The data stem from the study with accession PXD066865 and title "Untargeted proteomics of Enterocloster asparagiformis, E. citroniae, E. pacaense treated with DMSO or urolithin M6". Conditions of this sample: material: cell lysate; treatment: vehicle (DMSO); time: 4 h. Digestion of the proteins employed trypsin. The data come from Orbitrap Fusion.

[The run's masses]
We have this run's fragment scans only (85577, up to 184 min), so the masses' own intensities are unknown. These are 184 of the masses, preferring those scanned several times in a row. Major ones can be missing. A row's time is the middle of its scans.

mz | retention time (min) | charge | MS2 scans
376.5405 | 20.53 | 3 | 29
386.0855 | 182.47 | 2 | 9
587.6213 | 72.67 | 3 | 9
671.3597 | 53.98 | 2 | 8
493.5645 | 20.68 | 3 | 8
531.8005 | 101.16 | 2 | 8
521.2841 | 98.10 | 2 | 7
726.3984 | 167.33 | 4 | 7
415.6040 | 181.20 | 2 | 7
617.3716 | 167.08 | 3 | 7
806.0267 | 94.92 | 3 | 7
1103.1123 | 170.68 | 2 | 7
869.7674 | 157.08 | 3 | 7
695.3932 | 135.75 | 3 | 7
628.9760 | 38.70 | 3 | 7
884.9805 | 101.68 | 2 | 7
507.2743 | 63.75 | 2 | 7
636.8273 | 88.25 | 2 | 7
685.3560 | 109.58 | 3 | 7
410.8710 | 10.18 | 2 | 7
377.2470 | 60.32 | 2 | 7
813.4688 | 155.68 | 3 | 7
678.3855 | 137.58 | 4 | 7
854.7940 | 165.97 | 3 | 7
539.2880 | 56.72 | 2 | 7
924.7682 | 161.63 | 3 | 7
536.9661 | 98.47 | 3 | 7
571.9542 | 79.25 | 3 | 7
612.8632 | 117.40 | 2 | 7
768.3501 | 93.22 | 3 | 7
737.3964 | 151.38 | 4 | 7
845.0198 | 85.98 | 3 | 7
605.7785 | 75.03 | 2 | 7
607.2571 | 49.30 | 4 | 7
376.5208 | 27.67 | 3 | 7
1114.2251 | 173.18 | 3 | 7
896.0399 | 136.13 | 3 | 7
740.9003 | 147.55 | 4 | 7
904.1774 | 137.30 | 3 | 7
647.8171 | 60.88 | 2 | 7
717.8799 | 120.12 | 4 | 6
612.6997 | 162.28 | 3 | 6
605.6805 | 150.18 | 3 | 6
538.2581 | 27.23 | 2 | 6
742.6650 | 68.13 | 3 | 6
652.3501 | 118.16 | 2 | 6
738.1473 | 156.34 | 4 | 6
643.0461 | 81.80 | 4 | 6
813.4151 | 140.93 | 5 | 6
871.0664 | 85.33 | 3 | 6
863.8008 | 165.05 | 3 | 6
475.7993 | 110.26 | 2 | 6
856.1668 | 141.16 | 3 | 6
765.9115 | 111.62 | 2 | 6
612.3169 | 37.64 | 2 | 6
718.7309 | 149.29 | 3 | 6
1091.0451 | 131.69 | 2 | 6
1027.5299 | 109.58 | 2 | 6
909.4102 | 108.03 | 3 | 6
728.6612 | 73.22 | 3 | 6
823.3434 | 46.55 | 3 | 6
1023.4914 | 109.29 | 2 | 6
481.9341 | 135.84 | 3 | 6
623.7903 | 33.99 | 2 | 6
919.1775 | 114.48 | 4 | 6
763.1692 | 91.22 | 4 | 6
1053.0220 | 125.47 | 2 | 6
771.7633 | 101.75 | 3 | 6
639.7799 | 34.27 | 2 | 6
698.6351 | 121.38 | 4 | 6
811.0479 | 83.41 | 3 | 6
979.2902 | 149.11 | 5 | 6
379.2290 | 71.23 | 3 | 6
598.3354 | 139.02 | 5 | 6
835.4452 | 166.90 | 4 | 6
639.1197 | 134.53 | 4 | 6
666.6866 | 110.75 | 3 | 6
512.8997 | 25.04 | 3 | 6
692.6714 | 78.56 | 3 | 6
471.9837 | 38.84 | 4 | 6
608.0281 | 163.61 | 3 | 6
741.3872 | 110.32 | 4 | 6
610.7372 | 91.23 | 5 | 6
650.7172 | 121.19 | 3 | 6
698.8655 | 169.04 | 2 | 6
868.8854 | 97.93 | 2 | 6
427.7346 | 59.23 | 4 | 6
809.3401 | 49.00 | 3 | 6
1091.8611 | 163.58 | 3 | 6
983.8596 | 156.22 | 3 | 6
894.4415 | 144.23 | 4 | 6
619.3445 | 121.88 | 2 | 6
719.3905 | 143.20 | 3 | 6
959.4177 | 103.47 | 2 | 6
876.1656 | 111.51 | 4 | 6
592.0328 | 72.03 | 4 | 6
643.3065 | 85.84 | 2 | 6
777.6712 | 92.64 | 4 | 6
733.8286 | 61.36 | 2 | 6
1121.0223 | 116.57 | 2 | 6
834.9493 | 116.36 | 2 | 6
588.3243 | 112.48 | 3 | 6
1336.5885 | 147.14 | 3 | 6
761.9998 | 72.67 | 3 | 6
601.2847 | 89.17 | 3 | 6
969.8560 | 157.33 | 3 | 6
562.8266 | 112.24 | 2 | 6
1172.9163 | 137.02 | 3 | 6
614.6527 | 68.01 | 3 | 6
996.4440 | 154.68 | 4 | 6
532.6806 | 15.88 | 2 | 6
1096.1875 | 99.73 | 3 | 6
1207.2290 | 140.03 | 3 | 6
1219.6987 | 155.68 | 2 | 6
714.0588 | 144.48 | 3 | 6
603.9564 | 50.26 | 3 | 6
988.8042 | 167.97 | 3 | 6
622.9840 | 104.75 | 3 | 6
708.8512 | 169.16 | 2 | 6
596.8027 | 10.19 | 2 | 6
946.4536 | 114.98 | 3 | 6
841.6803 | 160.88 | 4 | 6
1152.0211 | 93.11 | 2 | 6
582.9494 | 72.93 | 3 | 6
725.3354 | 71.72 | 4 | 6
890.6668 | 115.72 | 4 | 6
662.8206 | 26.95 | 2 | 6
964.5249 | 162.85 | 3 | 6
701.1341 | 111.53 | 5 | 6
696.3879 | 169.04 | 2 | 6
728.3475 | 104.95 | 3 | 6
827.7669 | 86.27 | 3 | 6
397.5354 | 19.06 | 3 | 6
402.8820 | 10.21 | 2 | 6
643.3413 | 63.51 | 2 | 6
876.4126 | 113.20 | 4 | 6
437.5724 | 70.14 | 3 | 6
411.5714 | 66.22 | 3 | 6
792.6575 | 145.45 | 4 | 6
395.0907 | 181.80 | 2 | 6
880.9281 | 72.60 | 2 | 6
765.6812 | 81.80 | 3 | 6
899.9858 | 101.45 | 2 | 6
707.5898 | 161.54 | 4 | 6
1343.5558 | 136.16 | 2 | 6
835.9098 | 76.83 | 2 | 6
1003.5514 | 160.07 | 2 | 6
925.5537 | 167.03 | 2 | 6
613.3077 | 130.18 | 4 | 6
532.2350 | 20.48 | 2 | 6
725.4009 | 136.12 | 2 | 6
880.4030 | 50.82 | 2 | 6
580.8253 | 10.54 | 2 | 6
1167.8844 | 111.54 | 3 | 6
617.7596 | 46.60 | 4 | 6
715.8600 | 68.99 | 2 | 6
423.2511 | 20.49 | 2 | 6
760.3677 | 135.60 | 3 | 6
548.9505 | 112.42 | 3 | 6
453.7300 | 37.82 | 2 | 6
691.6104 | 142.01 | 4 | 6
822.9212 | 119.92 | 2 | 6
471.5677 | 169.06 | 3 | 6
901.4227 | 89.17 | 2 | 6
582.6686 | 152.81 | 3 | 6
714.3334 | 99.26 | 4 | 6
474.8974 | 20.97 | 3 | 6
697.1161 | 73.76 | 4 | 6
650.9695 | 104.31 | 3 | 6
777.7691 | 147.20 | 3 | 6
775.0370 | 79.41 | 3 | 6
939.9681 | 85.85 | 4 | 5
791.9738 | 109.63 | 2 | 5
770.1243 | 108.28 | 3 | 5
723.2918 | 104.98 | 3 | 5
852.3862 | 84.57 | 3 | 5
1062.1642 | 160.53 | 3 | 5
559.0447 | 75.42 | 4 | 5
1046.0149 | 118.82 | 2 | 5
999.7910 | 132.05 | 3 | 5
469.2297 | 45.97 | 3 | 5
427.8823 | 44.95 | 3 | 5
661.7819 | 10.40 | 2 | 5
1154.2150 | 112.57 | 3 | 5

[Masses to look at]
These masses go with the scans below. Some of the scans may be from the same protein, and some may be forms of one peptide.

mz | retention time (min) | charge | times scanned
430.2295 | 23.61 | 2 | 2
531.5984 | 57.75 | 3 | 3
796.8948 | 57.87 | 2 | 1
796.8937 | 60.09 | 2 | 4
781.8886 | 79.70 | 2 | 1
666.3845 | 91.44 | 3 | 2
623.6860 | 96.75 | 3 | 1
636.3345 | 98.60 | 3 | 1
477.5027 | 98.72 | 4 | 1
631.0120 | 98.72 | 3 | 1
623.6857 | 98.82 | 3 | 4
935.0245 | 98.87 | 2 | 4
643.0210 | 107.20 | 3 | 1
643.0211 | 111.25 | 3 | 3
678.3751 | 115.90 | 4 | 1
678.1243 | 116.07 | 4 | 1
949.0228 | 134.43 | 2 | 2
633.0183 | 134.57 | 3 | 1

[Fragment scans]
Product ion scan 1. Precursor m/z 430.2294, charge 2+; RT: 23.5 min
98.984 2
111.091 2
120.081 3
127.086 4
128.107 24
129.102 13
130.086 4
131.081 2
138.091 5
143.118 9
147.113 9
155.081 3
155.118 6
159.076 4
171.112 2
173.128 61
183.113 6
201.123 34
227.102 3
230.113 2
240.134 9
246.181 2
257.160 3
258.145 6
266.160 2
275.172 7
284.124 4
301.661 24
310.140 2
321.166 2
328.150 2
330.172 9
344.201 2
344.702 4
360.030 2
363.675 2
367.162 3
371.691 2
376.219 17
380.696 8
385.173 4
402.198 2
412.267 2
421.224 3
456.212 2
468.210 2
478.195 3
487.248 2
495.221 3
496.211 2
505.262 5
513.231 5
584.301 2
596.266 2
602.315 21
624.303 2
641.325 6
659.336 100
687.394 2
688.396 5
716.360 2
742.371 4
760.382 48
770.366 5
Peak labels:
147.113 → y1 +K
275.172 → y2 +Q
376.219 → y3 +T
505.262 → y4 +E
602.315 → y5 +P
301.661 → y5 2+
659.336 → y6 +G
330.172 → y6 2+
760.382 → y7 +T
380.696 → y7 2+
201.123 → b2 +VT
258.145 → b3 +G
129.102 → y1-H2O
130.086 → y1-NH3
257.160 → y2-H2O
487.248 → y4-H2O
584.301 → y5-H2O
641.325 → y6-H2O
321.166 → y6-H2O 2+
742.371 → y7-H2O
371.691 → y7-H2O 2+
183.113 → b2-H2O
240.134 → b3-H2O
173.128 → a2
421.224 → precursor-H2O 2+
127.086 → internal GP-CO
131.081 → internal TG-CO
155.081 → internal GP
159.076 → internal TG
227.102 → internal PE
230.113 → internal TQ
284.124 → internal GPE
310.140 → internal PET-H2O
328.150 → internal PET
385.173 → internal TGPE
456.212 → internal PETQ
Likeliest peptide: VTGPETQK, 0.99

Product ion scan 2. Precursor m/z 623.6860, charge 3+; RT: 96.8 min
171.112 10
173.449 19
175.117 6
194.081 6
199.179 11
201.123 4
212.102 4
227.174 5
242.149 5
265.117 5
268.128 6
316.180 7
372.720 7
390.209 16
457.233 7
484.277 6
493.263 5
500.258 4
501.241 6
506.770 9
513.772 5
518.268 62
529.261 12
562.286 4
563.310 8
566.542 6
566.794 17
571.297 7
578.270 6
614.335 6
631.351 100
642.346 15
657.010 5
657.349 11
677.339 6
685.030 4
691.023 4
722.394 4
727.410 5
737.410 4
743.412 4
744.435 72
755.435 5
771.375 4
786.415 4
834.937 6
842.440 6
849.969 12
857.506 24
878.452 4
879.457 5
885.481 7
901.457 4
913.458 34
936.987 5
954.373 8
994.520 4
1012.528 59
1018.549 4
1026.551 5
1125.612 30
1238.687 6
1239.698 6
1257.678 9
Peak labels:
175.117 → y1 +R
390.209 → y3 +NT
518.268 → y4 +Q
631.351 → y5 +L
316.180 → y5 2+
744.435 → y6 +L
372.720 → y6 2+
1257.678 → y11
849.969 → y15 2+
885.481 → y16 2+ +A
171.112 → b2 +VA
242.149 → b3 +A
484.277 → b5 +EL
913.458 → b9
457.233 → b9 2+
1012.528 → b10 +V
506.770 → b10 2+
1125.612 → b11 +L
563.310 → b11 2+
1238.687 → b12 +L
500.258 → y4-H2O
501.241 → y4-NH3
994.520 → b10-H2O
199.179 → internal LL-CO
227.174 → internal LL
1239.698 → b12 isotope
Likeliest peptide: VAAELKDGEVLLLQNTR, 0.99

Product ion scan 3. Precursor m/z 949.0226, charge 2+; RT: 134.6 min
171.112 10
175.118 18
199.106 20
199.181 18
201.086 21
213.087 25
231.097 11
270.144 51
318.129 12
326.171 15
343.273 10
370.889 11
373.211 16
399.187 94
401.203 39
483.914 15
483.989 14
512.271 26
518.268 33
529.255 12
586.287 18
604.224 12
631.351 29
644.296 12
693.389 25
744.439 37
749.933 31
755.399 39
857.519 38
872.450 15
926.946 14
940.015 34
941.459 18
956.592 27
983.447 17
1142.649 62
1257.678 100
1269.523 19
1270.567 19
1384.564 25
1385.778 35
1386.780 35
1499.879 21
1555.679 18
Against scan 2, the neutral mass is about 27.99 Da heavier. Recurring here: scan 2's y1, y4, y5, y6 and y11. Moved by the same mass: that scan's b2 to 199.106, b3 to 270.144, b5 to 512.271, b9 to 941.459.
Peak labels:
175.118 → y1 +R
518.268 → y4 +QNT
631.351 → y5 +L
744.439 → y6 +L
857.519 → y7 +L
956.592 → y8 +V
1142.649 → y10 +GE
1257.678 → y11 +D
1385.778 → y12 +K
693.389 → y12 2+
749.933 → y13 2+ +L
199.106 → b2 +[Formyl]-VA
270.144 → b3 +A
399.187 → b4 +E
512.271 → b5 +L
755.399 → b7 +KD
941.459 → b9 +GE
171.112 → a2
940.015 → precursor-H2O 2+
201.086 → internal AE
1386.780 → y12 isotope
Likeliest peptide: [Formyl]-VAAELKDGEVLLLQNTR, 0.90

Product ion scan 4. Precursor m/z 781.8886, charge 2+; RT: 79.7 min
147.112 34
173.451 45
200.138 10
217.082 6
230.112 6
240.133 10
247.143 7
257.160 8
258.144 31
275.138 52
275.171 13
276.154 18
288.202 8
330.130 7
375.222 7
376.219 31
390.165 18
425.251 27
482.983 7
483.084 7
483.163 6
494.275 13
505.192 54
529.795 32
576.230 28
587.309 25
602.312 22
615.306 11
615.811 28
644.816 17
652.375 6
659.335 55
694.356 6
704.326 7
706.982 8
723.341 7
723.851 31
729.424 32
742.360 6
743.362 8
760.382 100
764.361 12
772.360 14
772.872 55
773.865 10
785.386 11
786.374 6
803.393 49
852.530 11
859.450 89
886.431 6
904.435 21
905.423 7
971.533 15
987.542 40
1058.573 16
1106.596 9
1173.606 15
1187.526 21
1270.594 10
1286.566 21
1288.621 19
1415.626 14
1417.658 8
Compared with scan 1, this peptide measures about 703.32 Da heavier. Recurring here: scan 1's y1, y2, y3, y5, y6 and y7. Shifted by that mass: that scan's b2 to 904.435 (b8 here).
Peak labels:
147.112 → y1 +K
275.171 → y2 +Q
376.219 → y3 +T
602.312 → y5 +PE
659.335 → y6 +G
760.382 → y7 +T
859.450 → y8 +V
987.542 → y9 +K
494.275 → y9 2+
1058.573 → y10 +A
529.795 → y10 2+
1173.606 → y11 +D
587.309 → y11 2+
694.356 → y13 2+ +VD
275.138 → b2 +[Formyl]-FV
390.165 → b3 +D
505.192 → b4 +D
576.230 → b5 +A
704.326 → b6 +K
803.393 → b7 +V
904.435 → b8 +T
257.160 → y2-H2O
258.144 → y2-NH3
743.362 → y7-NH3
785.386 → b7-H2O
786.374 → b7-NH3
886.431 → b8-H2O
1270.594 → b12-H2O
247.143 → a2
772.872 → precursor-H2O 2+
200.138 → internal AK
230.112 → internal TQ
330.130 → internal VDD
Likeliest peptide: [Formyl]-FVDDAKVTGPETQK, 0.85

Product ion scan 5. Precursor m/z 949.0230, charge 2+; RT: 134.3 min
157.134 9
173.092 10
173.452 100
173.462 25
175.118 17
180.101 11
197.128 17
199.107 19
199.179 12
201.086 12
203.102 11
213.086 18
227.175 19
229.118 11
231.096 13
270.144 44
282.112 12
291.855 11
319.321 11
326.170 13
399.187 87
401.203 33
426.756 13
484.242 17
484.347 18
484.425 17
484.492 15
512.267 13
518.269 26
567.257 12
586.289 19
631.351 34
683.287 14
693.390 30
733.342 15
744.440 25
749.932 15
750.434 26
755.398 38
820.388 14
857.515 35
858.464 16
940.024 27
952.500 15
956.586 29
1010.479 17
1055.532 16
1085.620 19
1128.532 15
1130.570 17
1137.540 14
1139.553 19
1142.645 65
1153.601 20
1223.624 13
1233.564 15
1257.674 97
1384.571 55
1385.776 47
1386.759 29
Same precursor as scan 3 and at about the same time. Recurring here: that scan's y6, y7, y8, y10, y11, y12, y12 2+ and y13 2+.
Peak labels:
175.118 → y1 +R
518.269 → y4 +QNT
631.351 → y5 +L
744.440 → y6 +L
857.515 → y7 +L
956.586 → y8 +V
1085.620 → y9 +E
1142.645 → y10 +G
1257.674 → y11 +D
1385.776 → y12 +K
693.390 → y12 2+
749.932 → y13 2+ +L
199.107 → b2 +[Formyl]-VA
270.144 → b3 +A
399.187 → b4 +E
512.267 → b5 +L
755.398 → b7 +KD
1153.601 → b11
940.024 → precursor-H2O 2+
173.092 → internal AE-CO
199.179 → internal LL-CO
201.086 → internal AE
227.175 → internal LL
229.118 → internal EV
750.434 → y13 2+ isotope
Likeliest peptide: [Formyl]-VAAELKDGEVLLLQNTR, 0.90

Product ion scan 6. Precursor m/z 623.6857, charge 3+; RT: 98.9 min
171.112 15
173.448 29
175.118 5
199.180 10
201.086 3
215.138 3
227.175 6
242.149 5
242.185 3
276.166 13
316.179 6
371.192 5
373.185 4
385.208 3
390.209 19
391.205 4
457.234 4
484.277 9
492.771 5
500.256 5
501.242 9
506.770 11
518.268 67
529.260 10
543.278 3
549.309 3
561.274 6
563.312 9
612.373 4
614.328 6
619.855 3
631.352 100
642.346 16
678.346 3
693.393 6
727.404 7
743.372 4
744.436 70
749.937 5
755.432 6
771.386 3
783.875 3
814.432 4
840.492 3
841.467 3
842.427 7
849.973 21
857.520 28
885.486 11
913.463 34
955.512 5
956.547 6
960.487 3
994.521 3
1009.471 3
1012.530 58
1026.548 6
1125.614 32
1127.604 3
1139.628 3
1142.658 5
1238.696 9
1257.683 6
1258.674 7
Same precursor as scan 2, but 2 min later. The peaks in common include that scan's y3, y4, y5, y5 2+, y6, y11, y15 2+ and y16 2+.
Peak labels:
175.118 → y1 +R
276.166 → y2 +T
390.209 → y3 +N
518.268 → y4 +Q
631.352 → y5 +L
316.179 → y5 2+
744.436 → y6 +L
857.520 → y7 +L
1142.658 → y10 +GEV
1257.683 → y11 +D
693.393 → y12 2+ +K
749.937 → y13 2+ +L
849.973 → y15 2+ +AE
885.486 → y16 2+ +A
171.112 → b2 +VA
242.149 → b3 +A
371.192 → b4 +E
484.277 → b5 +L
612.373 → b6 +K
727.404 → b7 +D
913.463 → b9 +GE
457.234 → b9 2+
1012.530 → b10 +V
506.770 → b10 2+
1125.614 → b11 +L
563.312 → b11 2+
1238.696 → b12 +L
619.855 → b12 2+
373.185 → y3-NH3
500.256 → y4-H2O
501.242 → y4-NH3
614.328 → y5-NH3
840.492 → y7-NH3
841.467 → y15-NH3 2+
994.521 → b10-H2O
199.180 → internal LL-CO
201.086 → internal AE
227.175 → internal LL
242.185 → internal LK
385.208 → internal AAEL
Likeliest peptide: VAAELKDGEVLLLQNTR, 0.99

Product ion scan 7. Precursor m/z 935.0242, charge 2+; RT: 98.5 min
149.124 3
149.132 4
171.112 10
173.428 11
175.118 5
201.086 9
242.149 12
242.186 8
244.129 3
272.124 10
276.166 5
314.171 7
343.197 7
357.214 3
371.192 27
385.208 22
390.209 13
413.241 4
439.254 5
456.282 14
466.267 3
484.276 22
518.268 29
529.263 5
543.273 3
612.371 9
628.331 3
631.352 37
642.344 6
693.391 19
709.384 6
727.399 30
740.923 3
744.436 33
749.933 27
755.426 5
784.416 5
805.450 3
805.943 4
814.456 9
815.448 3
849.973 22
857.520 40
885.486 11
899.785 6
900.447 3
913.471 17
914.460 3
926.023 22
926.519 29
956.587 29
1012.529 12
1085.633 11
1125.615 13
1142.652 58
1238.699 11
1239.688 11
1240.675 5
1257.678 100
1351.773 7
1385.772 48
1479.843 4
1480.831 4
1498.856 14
Same neutral mass as scan 6, at another charge and at about the same time. Recurring here: scan 6's y6, y7, y10, y11, y12 2+, y13 2+, y15 2+ and y16 2+.
Peak labels:
175.118 → y1 +R
276.166 → y2 +T
390.209 → y3 +N
518.268 → y4 +Q
631.352 → y5 +L
744.436 → y6 +L
857.520 → y7 +L
956.587 → y8 +V
1085.633 → y9 +E
1142.652 → y10 +G
1257.678 → y11 +D
1385.772 → y12 +K
693.391 → y12 2+
1498.856 → y13 +L
749.933 → y13 2+
814.456 → y14 2+ +E
849.973 → y15 2+ +A
885.486 → y16 2+ +A
171.112 → b2 +VA
242.149 → b3 +A
371.192 → b4 +E
484.276 → b5 +L
612.371 → b6 +K
727.399 → b7 +D
784.416 → b8 +G
1012.529 → b10 +EV
1125.615 → b11 +L
1238.699 → b12 +L
1351.773 → b13 +L
1479.843 → b14 +Q
740.923 → y13-H2O 2+
805.450 → y14-H2O 2+
805.943 → y14-NH3 2+
466.267 → b5-H2O
709.384 → b7-H2O
343.197 → a4
456.282 → a5
926.023 → precursor-H2O 2+
926.519 → precursor-NH3 2+
201.086 → internal AE
242.186 → internal LK
244.129 → internal KD
272.124 → internal AAE
314.171 → internal AEL
357.214 → internal LKD
385.208 → internal AAEL
Likeliest peptide: VAAELKDGEVLLLQNTR, 0.99

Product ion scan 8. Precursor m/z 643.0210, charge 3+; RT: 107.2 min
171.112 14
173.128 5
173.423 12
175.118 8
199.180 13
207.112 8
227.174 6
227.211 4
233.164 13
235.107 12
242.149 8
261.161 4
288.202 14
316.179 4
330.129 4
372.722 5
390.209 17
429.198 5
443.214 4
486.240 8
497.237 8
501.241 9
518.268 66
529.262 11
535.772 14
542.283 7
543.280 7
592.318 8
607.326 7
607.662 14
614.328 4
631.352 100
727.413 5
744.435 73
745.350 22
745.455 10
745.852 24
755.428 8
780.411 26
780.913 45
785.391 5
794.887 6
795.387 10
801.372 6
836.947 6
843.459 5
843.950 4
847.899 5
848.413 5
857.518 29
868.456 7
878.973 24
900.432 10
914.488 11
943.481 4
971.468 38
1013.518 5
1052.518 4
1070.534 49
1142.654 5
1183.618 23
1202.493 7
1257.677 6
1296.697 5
Peak labels: none made
Likeliest peptide: no peptide assigned

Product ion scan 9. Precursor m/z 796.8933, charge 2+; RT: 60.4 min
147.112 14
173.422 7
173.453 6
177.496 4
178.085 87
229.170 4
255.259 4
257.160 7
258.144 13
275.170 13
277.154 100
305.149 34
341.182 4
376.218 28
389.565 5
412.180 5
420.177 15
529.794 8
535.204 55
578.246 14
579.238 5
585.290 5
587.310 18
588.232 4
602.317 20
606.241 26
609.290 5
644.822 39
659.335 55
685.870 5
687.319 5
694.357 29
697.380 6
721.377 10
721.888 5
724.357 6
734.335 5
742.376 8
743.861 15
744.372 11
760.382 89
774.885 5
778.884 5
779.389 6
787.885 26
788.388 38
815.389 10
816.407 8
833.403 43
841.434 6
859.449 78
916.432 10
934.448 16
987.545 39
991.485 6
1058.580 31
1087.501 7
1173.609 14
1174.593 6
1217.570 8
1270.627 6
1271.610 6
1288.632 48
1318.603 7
Peak labels: none made
Likeliest peptide: no reliable match

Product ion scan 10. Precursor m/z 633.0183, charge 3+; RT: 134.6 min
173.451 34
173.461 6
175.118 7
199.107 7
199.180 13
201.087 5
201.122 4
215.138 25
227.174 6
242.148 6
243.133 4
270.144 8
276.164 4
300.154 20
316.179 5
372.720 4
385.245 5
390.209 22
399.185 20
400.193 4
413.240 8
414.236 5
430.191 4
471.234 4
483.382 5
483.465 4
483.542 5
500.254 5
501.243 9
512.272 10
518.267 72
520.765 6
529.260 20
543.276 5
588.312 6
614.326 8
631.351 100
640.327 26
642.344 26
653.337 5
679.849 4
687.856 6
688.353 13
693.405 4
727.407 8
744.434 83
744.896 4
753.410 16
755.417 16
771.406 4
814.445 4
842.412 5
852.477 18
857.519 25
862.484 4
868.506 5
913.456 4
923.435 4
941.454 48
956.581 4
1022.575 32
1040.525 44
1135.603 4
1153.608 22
The same neutral mass as scan 5, at another charge and at about the same time. The peaks in common include that scan's b5, b11, y1, y4, y5, y6, y7 and y8.
Peak labels:
175.118 → y1 +R
276.164 → y2 +T
390.209 → y3 +N
518.267 → y4 +Q
631.351 → y5 +L
316.179 → y5 2+
744.434 → y6 +L
372.720 → y6 2+
857.519 → y7 +L
956.581 → y8 +V
814.445 → y14 2+
199.107 → b2 +[Formyl]-VA
270.144 → b3 +A
399.185 → b4 +E
512.272 → b5 +L
941.454 → b9
471.234 → b9 2+
1040.525 → b10 +V
520.765 → b10 2+
1153.608 → b11 +L
500.254 → y4-H2O
501.243 → y4-NH3
614.326 → y5-NH3
727.407 → y6-NH3
923.435 → b9-H2O
1135.603 → b11-H2O
242.148 → a3
913.456 → a9
199.180 → internal LL-CO
201.087 → internal AE
215.138 → internal EL-CO
227.174 → internal LL
243.133 → internal EL
414.236 → internal LKDG
430.191 → internal KDGE
Likeliest peptide: [Formyl]-VAAELKDGEVLLLQNTR, 0.85

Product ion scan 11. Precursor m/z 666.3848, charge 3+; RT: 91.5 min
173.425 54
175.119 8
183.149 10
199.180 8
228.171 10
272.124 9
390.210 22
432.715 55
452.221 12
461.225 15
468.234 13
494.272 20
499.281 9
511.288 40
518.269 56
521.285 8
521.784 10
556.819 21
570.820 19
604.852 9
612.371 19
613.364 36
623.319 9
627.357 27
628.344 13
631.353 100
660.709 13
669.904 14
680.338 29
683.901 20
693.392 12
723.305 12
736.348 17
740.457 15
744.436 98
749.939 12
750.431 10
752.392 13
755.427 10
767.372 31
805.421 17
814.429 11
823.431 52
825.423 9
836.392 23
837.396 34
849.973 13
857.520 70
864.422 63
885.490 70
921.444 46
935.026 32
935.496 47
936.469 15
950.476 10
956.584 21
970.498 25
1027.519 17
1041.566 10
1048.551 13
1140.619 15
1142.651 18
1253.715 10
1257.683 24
Compared with scan 2, the neutral mass is about 128.10 Da heavier. The peaks in common include scan 2's y1, y3, y4, y5, y6, y11, y15 2+ and y16 2+. Moved by the same mass, divided by the ion's charge: scan 2's b5 to 612.371 (b6 here), b9 to 1041.566 (b10 here), b9 2+ to 521.285 (b10 2+ here), b10 to 1140.619 (b11 here), b10 2+ to 570.820 (b11 2+ here).
Peak labels:
175.119 → y1 +R
390.210 → y3 +NT
518.269 → y4 +Q
631.353 → y5 +L
744.436 → y6 +L
857.520 → y7 +L
956.584 → y8 +V
1142.651 → y10 +GE
1257.683 → y11 +D
693.392 → y12 2+ +K
749.939 → y13 2+ +L
849.973 → y15 2+ +AE
885.490 → y16 2+ +A
935.026 → y17 2+ +V
228.171 → b2 +KV
499.281 → b5 +AAE
612.371 → b6 +L
740.457 → b7 +K
1041.566 → b10 +DGE
521.285 → b10 2+
1140.619 → b11 +V
570.820 → b11 2+
1253.715 → b12 +L
627.357 → b12 2+
683.901 → b13 2+ +L
660.709 → precursor-NH3 3+
272.124 → internal AAE
521.784 → b10 2+ isotope
Likeliest peptide: KVAAELKDGEVLLLQNTR, 0.99

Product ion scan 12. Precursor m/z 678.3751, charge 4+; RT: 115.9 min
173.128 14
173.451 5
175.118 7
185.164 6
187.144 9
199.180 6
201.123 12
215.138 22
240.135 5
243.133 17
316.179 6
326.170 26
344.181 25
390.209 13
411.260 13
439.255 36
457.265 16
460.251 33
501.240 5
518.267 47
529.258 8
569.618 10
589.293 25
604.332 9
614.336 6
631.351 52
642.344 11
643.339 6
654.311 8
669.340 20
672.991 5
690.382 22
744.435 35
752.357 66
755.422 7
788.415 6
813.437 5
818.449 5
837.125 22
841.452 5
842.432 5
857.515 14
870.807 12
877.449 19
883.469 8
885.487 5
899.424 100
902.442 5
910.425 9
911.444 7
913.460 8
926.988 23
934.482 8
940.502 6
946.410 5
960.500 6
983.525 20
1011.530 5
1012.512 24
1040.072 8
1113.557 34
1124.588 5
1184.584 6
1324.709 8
Peak labels:
175.118 → y1 +R
390.209 → y3 +NT
518.267 → y4 +Q
631.351 → y5 +L
316.179 → y5 2+
744.435 → y6 +L
857.515 → y7 +L
885.487 → y16 2+
837.125 → y23 3+
870.807 → y24 3+ +T
201.123 → b2 +VT
940.502 → b9
1324.709 → b13
877.449 → b17 2+
926.988 → b18 2+ +V
983.525 → b19 2+ +L
1040.072 → b20 2+ +L
501.240 → y4-NH3
240.135 → b3-H2O
173.128 → a2
Likeliest peptide: VTGPETQKVAAELKDGEVLLLQNTR as its M+1 isotope, 0.99

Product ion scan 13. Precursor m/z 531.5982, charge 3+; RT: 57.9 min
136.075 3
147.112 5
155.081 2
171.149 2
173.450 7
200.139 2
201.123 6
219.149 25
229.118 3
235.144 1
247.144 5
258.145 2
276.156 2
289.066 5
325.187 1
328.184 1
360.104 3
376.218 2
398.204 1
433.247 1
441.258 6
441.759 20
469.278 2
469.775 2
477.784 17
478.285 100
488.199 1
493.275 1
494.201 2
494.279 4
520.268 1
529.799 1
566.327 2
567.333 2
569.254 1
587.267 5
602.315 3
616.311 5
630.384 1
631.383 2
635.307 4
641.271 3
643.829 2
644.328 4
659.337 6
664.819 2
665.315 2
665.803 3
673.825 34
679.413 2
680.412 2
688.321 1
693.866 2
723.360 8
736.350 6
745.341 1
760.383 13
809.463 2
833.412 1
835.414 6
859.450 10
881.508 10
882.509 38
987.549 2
Peak labels: none made
Likeliest peptide: none found

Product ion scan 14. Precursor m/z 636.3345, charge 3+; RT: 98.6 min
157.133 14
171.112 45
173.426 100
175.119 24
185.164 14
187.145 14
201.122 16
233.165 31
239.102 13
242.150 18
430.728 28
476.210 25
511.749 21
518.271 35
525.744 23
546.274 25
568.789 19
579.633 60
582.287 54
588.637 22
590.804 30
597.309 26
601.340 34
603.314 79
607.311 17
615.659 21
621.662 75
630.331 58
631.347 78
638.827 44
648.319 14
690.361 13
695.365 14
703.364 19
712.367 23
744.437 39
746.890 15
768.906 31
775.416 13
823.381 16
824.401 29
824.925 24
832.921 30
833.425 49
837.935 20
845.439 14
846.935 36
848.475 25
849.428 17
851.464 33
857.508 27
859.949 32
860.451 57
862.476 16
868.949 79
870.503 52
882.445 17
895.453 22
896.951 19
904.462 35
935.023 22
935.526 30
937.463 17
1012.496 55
Against scan 2, this peptide measures about 37.95 Da heavier. The peaks in common include that scan's b2, b3, y1, y4, y5 and y6. Shifted by that mass, divided by the ion's charge: scan 2's b9 2+ to 476.210, b10 2+ to 525.744, b11 2+ to 582.287, y15 2+ to 868.949, y16 2+ to 904.462.
Peak labels:
175.119 → y1 +R
518.271 → y4 +QNT
631.347 → y5 +L
744.437 → y6 +L
857.508 → y7 +L
590.804 → y10 2+ +GE[Cation:Ca]V
648.319 → y11 2+ +D
712.367 → y12 2+ +K
768.906 → y13 2+ +L
833.425 → y14 2+ +E
868.949 → y15 2+ +A
579.633 → y15 3+
904.462 → y16 2+ +A
603.314 → y16 3+
171.112 → b2 +VA
242.150 → b3 +A
476.210 → b9 2+
525.744 → b10 2+ +V
582.287 → b11 2+ +L
638.827 → b12 2+ +L
695.365 → b13 2+ +L
703.364 → y12-H2O 2+
824.925 → y14-NH3 2+
859.949 → y15-H2O 2+
895.453 → y16-H2O 2+
630.331 → precursor-H2O 3+
860.451 → y15-H2O 2+ isotope
Likeliest peptide: VAAELKDGEVLLLQNTR with a calcium ion in place of two protons (+37.947 Da); the site is not settled, 0.90

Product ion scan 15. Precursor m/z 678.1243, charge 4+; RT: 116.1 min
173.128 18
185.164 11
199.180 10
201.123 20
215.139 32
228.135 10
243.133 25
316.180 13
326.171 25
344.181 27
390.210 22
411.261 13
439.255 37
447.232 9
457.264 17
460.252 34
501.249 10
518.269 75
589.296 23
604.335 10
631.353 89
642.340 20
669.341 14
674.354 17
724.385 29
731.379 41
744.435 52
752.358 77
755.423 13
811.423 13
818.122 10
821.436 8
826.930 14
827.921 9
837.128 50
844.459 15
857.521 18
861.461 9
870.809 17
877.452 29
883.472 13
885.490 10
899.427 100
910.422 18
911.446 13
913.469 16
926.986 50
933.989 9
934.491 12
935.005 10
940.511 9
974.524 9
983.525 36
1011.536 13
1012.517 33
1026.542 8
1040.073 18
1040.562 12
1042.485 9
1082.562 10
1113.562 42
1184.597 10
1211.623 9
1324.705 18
Against scan 11, this peptide measures about 712.34 Da heavier. The peaks in common include that scan's y3, y4, y5, y6, y7 and y16 2+. Shifted by that mass, divided by the ion's charge: that scan's b2 to 940.511 (b9 here), b5 to 1211.623 (b12 here), b6 to 1324.705 (b13 here), b10 2+ to 877.452 (b17 2+ here), b11 2+ to 926.986 (b18 2+ here).
Peak labels:
390.210 → y3 +NTR
518.269 → y4 +Q
631.353 → y5 +L
316.180 → y5 2+
744.435 → y6 +L
857.521 → y7 +L
885.490 → y16 2+
818.122 → y22 3+
837.128 → y23 3+ +G
870.809 → y24 3+ +T
201.123 → b2 +VT
940.511 → b9
1211.623 → b12 +AAE
1324.705 → b13 +L
877.452 → b17 2+
926.986 → b18 2+ +V
983.525 → b19 2+ +L
1040.073 → b20 2+ +L
974.524 → b19-H2O 2+
173.128 → a2
215.139 → internal EL-CO
243.133 → internal EL
Likeliest peptide: VTGPETQKVAAELKDGEVLLLQNTR, 0.99

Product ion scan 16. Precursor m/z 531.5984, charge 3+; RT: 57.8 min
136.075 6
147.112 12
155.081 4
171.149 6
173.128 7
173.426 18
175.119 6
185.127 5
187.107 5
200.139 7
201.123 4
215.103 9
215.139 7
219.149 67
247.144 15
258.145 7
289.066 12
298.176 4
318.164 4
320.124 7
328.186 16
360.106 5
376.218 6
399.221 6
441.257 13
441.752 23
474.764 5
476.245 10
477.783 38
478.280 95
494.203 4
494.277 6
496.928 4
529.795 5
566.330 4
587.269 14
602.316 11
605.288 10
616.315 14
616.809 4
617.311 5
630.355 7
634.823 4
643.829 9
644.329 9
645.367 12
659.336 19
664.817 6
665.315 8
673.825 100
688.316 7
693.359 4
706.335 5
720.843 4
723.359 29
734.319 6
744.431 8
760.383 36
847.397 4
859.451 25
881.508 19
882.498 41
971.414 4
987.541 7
Peak labels: none made
Likeliest peptide: unidentified

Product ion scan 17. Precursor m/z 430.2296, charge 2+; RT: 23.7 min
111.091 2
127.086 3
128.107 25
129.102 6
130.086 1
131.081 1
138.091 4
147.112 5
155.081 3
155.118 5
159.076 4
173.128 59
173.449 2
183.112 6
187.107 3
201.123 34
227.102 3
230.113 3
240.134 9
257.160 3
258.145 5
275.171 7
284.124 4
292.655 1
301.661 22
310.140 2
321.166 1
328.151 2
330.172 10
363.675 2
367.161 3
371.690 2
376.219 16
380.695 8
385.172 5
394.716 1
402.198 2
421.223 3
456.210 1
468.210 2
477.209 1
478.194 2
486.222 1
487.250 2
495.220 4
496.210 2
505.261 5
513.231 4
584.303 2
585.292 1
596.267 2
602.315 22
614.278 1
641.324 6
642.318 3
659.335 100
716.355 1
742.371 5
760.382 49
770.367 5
The same precursor as scan 1 and at about the same time. Shared peaks include that scan's y3, y4, y5, y5 2+, y6, y6 2+, y7 and y7 2+.
Peak labels:
147.112 → y1 +K
275.171 → y2 +Q
376.219 → y3 +T
505.261 → y4 +E
602.315 → y5 +P
301.661 → y5 2+
659.335 → y6 +G
330.172 → y6 2+
760.382 → y7 +T
380.695 → y7 2+
201.123 → b2 +VT
258.145 → b3 +G
585.292 → b6 +PET
129.102 → y1-H2O
130.086 → y1-NH3
257.160 → y2-H2O
487.250 → y4-H2O
584.303 → y5-H2O
292.655 → y5-H2O 2+
641.324 → y6-H2O
321.166 → y6-H2O 2+
742.371 → y7-H2O
371.690 → y7-H2O 2+
183.112 → b2-H2O
240.134 → b3-H2O
173.128 → a2
421.223 → precursor-H2O 2+
127.086 → internal GP-CO
131.081 → internal TG-CO
155.081 → internal GP
159.076 → internal TG
227.102 → internal PE
230.113 → internal TQ
284.124 → internal GPE
310.140 → internal PET-H2O
328.151 → internal PET
385.172 → internal TGPE
456.210 → internal PETQ
Likeliest peptide: VTGPETQK, 0.99

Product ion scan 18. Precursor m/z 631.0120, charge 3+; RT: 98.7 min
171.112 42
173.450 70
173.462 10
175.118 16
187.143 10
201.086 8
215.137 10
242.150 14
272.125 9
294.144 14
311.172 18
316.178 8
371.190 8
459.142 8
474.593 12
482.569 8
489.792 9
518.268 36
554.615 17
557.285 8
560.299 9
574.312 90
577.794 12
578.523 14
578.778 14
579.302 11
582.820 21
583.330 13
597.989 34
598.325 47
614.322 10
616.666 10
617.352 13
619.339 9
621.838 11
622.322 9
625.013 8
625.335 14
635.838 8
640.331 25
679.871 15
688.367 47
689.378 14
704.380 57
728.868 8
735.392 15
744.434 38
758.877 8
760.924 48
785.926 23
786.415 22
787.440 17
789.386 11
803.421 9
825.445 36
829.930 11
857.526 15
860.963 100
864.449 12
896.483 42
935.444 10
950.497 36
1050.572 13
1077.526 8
Relative to scan 2, this peptide measures about 21.98 Da heavier. Recurring here: scan 2's b2, b3, y1, y4, y5 2+ and y6. Moved by the same mass, divided by the ion's charge: that scan's b9 to 935.444, y15 2+ to 860.963, y16 2+ to 896.483.
Peak labels:
175.118 → y1 +R
518.268 → y4 +QNT
316.178 → y5 2+ +L
744.434 → y6 +L
857.526 → y7 +L
582.820 → y10 2+ +GE[Cation:Na]V
640.331 → y11 2+ +D
704.380 → y12 2+ +K
760.924 → y13 2+ +L
825.445 → y14 2+ +E
860.963 → y15 2+ +A
574.312 → y15 3+
896.483 → y16 2+ +A
597.989 → y16 3+
171.112 → b2 +VA
242.150 → b3 +A
371.190 → b4 +E
935.444 → b9
614.322 → y5-NH3
621.838 → b12-H2O 2+
622.322 → b12-NH3 2+
625.013 → precursor-H2O 3+
625.335 → precursor-NH3 3+
201.086 → internal AE
272.125 → internal AAE
598.325 → y16 3+ isotope
Likeliest peptide: VAAELKDGEVLLLQNTR + a sodium ion in place of a proton (+21.982 Da) (site open), 0.90

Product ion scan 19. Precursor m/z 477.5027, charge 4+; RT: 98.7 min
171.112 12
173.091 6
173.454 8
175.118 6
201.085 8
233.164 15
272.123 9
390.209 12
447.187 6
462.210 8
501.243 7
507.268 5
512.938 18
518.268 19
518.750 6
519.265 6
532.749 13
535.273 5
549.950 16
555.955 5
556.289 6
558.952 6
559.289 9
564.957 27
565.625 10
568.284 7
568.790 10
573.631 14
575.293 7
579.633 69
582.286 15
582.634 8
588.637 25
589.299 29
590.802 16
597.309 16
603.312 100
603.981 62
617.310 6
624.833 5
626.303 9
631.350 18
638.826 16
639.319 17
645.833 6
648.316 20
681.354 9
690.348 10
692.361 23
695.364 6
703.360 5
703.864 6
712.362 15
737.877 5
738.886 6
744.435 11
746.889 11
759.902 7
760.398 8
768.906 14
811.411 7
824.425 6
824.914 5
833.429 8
Same neutral mass as scan 14, at another charge and at about the same time. Shared peaks include scan 14's y6, y10 2+, y11 2+, y12 2+, y13 2+, y14 2+, y15 3+ and y16 3+.
Peak labels:
175.118 → y1 +R
390.209 → y3 +NT
518.268 → y4 +Q
631.350 → y5 +L
744.435 → y6 +L
590.802 → y10 2+
648.316 → y11 2+ +D
712.362 → y12 2+ +K
768.906 → y13 2+ +L
512.938 → y13 3+
833.429 → y14 2+ +E
555.955 → y14 3+
579.633 → y15 3+ +A
603.312 → y16 3+ +A
171.112 → b2 +VA
582.286 → b11 2+
638.826 → b12 2+ +L
695.364 → b13 2+ +L
501.243 → y4-NH3
703.360 → y12-H2O 2+
759.902 → y13-H2O 2+
760.398 → y13-NH3 2+
824.425 → y14-H2O 2+
824.914 → y14-NH3 2+
173.091 → internal AE-CO
201.085 → internal AE
272.123 → internal AAE
556.289 → y14 3+ isotope
703.864 → y12-H2O 2+ isotope
Likeliest peptide: VAAELKDGEVLLLQNTR with a calcium ion in place of two protons (+37.947 Da) (unlocalised), 0.90

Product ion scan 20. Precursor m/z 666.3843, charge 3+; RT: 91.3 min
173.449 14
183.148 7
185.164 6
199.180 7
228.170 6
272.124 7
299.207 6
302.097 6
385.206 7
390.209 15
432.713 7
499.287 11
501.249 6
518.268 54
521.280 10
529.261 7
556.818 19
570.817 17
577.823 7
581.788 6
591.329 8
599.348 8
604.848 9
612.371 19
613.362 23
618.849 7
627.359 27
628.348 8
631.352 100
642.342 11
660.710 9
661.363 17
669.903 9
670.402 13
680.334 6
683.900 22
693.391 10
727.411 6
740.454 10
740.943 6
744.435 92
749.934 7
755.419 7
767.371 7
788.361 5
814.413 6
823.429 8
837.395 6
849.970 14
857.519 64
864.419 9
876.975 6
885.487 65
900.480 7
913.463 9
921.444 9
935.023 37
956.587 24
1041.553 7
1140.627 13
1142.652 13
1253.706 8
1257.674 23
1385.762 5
The same precursor as scan 11 and at about the same time. Shared peaks include scan 11's y8, y10, y11, y12 2+, y13 2+, y15 2+, y16 2+ and y17 2+.
Peak labels:
390.209 → y3 +NTR
518.268 → y4 +Q
631.352 → y5 +L
744.435 → y6 +L
857.519 → y7 +L
956.587 → y8 +V
1142.652 → y10 +GE
1257.674 → y11 +D
1385.762 → y12 +K
693.391 → y12 2+
749.934 → y13 2+ +L
849.970 → y15 2+ +AE
885.487 → y16 2+ +A
935.023 → y17 2+ +V
228.170 → b2 +KV
299.207 → b3 +A
499.287 → b5 +AE
612.371 → b6 +L
1041.553 → b10
521.280 → b10 2+
1140.627 → b11 +V
570.817 → b11 2+
1253.706 → b12 +L
627.359 → b12 2+
683.900 → b13 2+ +L
727.411 → y6-NH3
876.975 → y16-NH3 2+
618.849 → b12-NH3 2+
660.710 → precursor-NH3 3+
272.124 → internal AAE
302.097 → internal DGE
385.206 → internal AAEL
Likeliest peptide: KVAAELKDGEVLLLQNTR, 0.99

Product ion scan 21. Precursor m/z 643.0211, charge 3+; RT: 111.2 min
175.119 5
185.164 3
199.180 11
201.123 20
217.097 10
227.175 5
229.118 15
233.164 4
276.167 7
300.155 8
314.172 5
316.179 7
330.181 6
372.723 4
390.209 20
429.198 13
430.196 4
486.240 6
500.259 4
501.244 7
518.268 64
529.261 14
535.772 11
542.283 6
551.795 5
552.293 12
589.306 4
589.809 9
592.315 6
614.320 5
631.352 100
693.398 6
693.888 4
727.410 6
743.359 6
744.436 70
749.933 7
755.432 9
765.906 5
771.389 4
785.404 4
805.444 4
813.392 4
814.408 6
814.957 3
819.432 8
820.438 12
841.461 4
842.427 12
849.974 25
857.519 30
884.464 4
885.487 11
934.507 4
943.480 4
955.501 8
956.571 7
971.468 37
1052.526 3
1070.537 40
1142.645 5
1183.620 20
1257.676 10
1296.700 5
Peak labels: none made
Likeliest peptide: no reliable match

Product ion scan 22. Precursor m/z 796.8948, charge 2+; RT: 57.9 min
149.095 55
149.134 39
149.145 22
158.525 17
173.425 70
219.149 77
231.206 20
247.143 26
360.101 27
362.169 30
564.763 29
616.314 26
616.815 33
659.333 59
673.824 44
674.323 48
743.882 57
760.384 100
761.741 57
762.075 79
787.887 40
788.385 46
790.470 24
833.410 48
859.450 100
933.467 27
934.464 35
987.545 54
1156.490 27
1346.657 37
Peak labels: none made
Likeliest peptide: unassigned

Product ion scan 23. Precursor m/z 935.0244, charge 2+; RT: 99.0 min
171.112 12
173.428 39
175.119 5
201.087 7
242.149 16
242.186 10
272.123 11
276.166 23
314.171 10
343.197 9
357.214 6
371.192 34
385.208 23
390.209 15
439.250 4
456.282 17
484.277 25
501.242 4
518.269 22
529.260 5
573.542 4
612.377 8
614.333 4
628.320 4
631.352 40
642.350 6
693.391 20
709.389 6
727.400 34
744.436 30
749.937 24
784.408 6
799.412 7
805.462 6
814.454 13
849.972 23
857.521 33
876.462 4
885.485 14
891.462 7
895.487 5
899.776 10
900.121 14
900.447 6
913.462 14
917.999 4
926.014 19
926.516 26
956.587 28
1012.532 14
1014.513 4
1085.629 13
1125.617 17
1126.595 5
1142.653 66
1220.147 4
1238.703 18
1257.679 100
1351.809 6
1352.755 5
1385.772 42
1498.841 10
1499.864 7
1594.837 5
The same precursor as scan 7 and at about the same time. Shared peaks include scan 7's y10, y11, y12, y12 2+, y13 2+, y14 2+, y15 2+ and y16 2+.
Peak labels:
175.119 → y1 +R
276.166 → y2 +T
390.209 → y3 +N
518.269 → y4 +Q
631.352 → y5 +L
744.436 → y6 +L
857.521 → y7 +L
956.587 → y8 +V
1085.629 → y9 +E
1142.653 → y10 +G
1257.679 → y11 +D
1385.772 → y12 +K
693.391 → y12 2+
749.937 → y13 2+ +L
814.454 → y14 2+ +E
849.972 → y15 2+ +A
885.485 → y16 2+ +A
171.112 → b2 +VA
242.149 → b3 +A
371.192 → b4 +E
484.277 → b5 +L
612.377 → b6 +K
727.400 → b7 +D
913.462 → b9 +GE
1012.532 → b10 +V
1125.617 → b11 +L
1238.703 → b12 +L
501.242 → y4-NH3
709.389 → b7-H2O
343.197 → a4
456.282 → a5
926.014 → precursor-H2O 2+
926.516 → precursor-NH3 2+
201.087 → internal AE
242.186 → internal LK
272.123 → internal AAE
314.171 → internal AEL
357.214 → internal LKD
385.208 → internal AAEL
Likeliest peptide: VAAELKDGEVLLLQNTR, 0.99

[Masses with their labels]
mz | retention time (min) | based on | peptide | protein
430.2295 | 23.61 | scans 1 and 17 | VTGPETQK | pgk
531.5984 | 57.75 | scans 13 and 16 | no label | -
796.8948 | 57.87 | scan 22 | no label | -
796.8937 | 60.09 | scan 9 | no label | -
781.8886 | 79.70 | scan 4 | [Formyl]-FVDDAKVTGPETQK | pgk
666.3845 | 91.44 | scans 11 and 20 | KVAAELKDGEVLLLQNTR | pgk
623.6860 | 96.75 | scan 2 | VAAELKDGEVLLLQNTR | pgk
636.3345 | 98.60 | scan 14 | VAAELKDGEVLLLQNTR plus a calcium ion in place of two protons (+37.947 Da), site not determined | pgk
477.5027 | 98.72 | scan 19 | VAAELKDGEVLLLQNTR + a calcium ion in place of two protons (+37.947 Da) (site open) | pgk
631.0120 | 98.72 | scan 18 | VAAELKDGEVLLLQNTR + a sodium ion in place of a proton (+21.982 Da) (site open) | pgk
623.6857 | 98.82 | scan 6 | VAAELKDGEVLLLQNTR | pgk
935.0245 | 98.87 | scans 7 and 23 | VAAELKDGEVLLLQNTR | pgk
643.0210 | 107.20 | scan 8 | no label | -
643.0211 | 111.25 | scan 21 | no label | -
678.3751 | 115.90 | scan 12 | VTGPETQKVAAELKDGEVLLLQNTR as its M+1 isotope | pgk
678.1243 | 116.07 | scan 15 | VTGPETQKVAAELKDGEVLLLQNTR | pgk
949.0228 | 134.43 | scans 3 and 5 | [Formyl]-VAAELKDGEVLLLQNTR | pgk
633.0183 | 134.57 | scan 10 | [Formyl]-VAAELKDGEVLLLQNTR | pgk

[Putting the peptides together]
- Scans 1, 2, 3, 4, 5, 6, 7, 10, 11, 12, 14, 15, 17, 18, 19, 20 and 23: 5 peptides of Phosphoglycerate kinase (pgk, A0AA41K8E6, Enterocloster citroniae). These scans cover residues 92-122 of its 405 residues.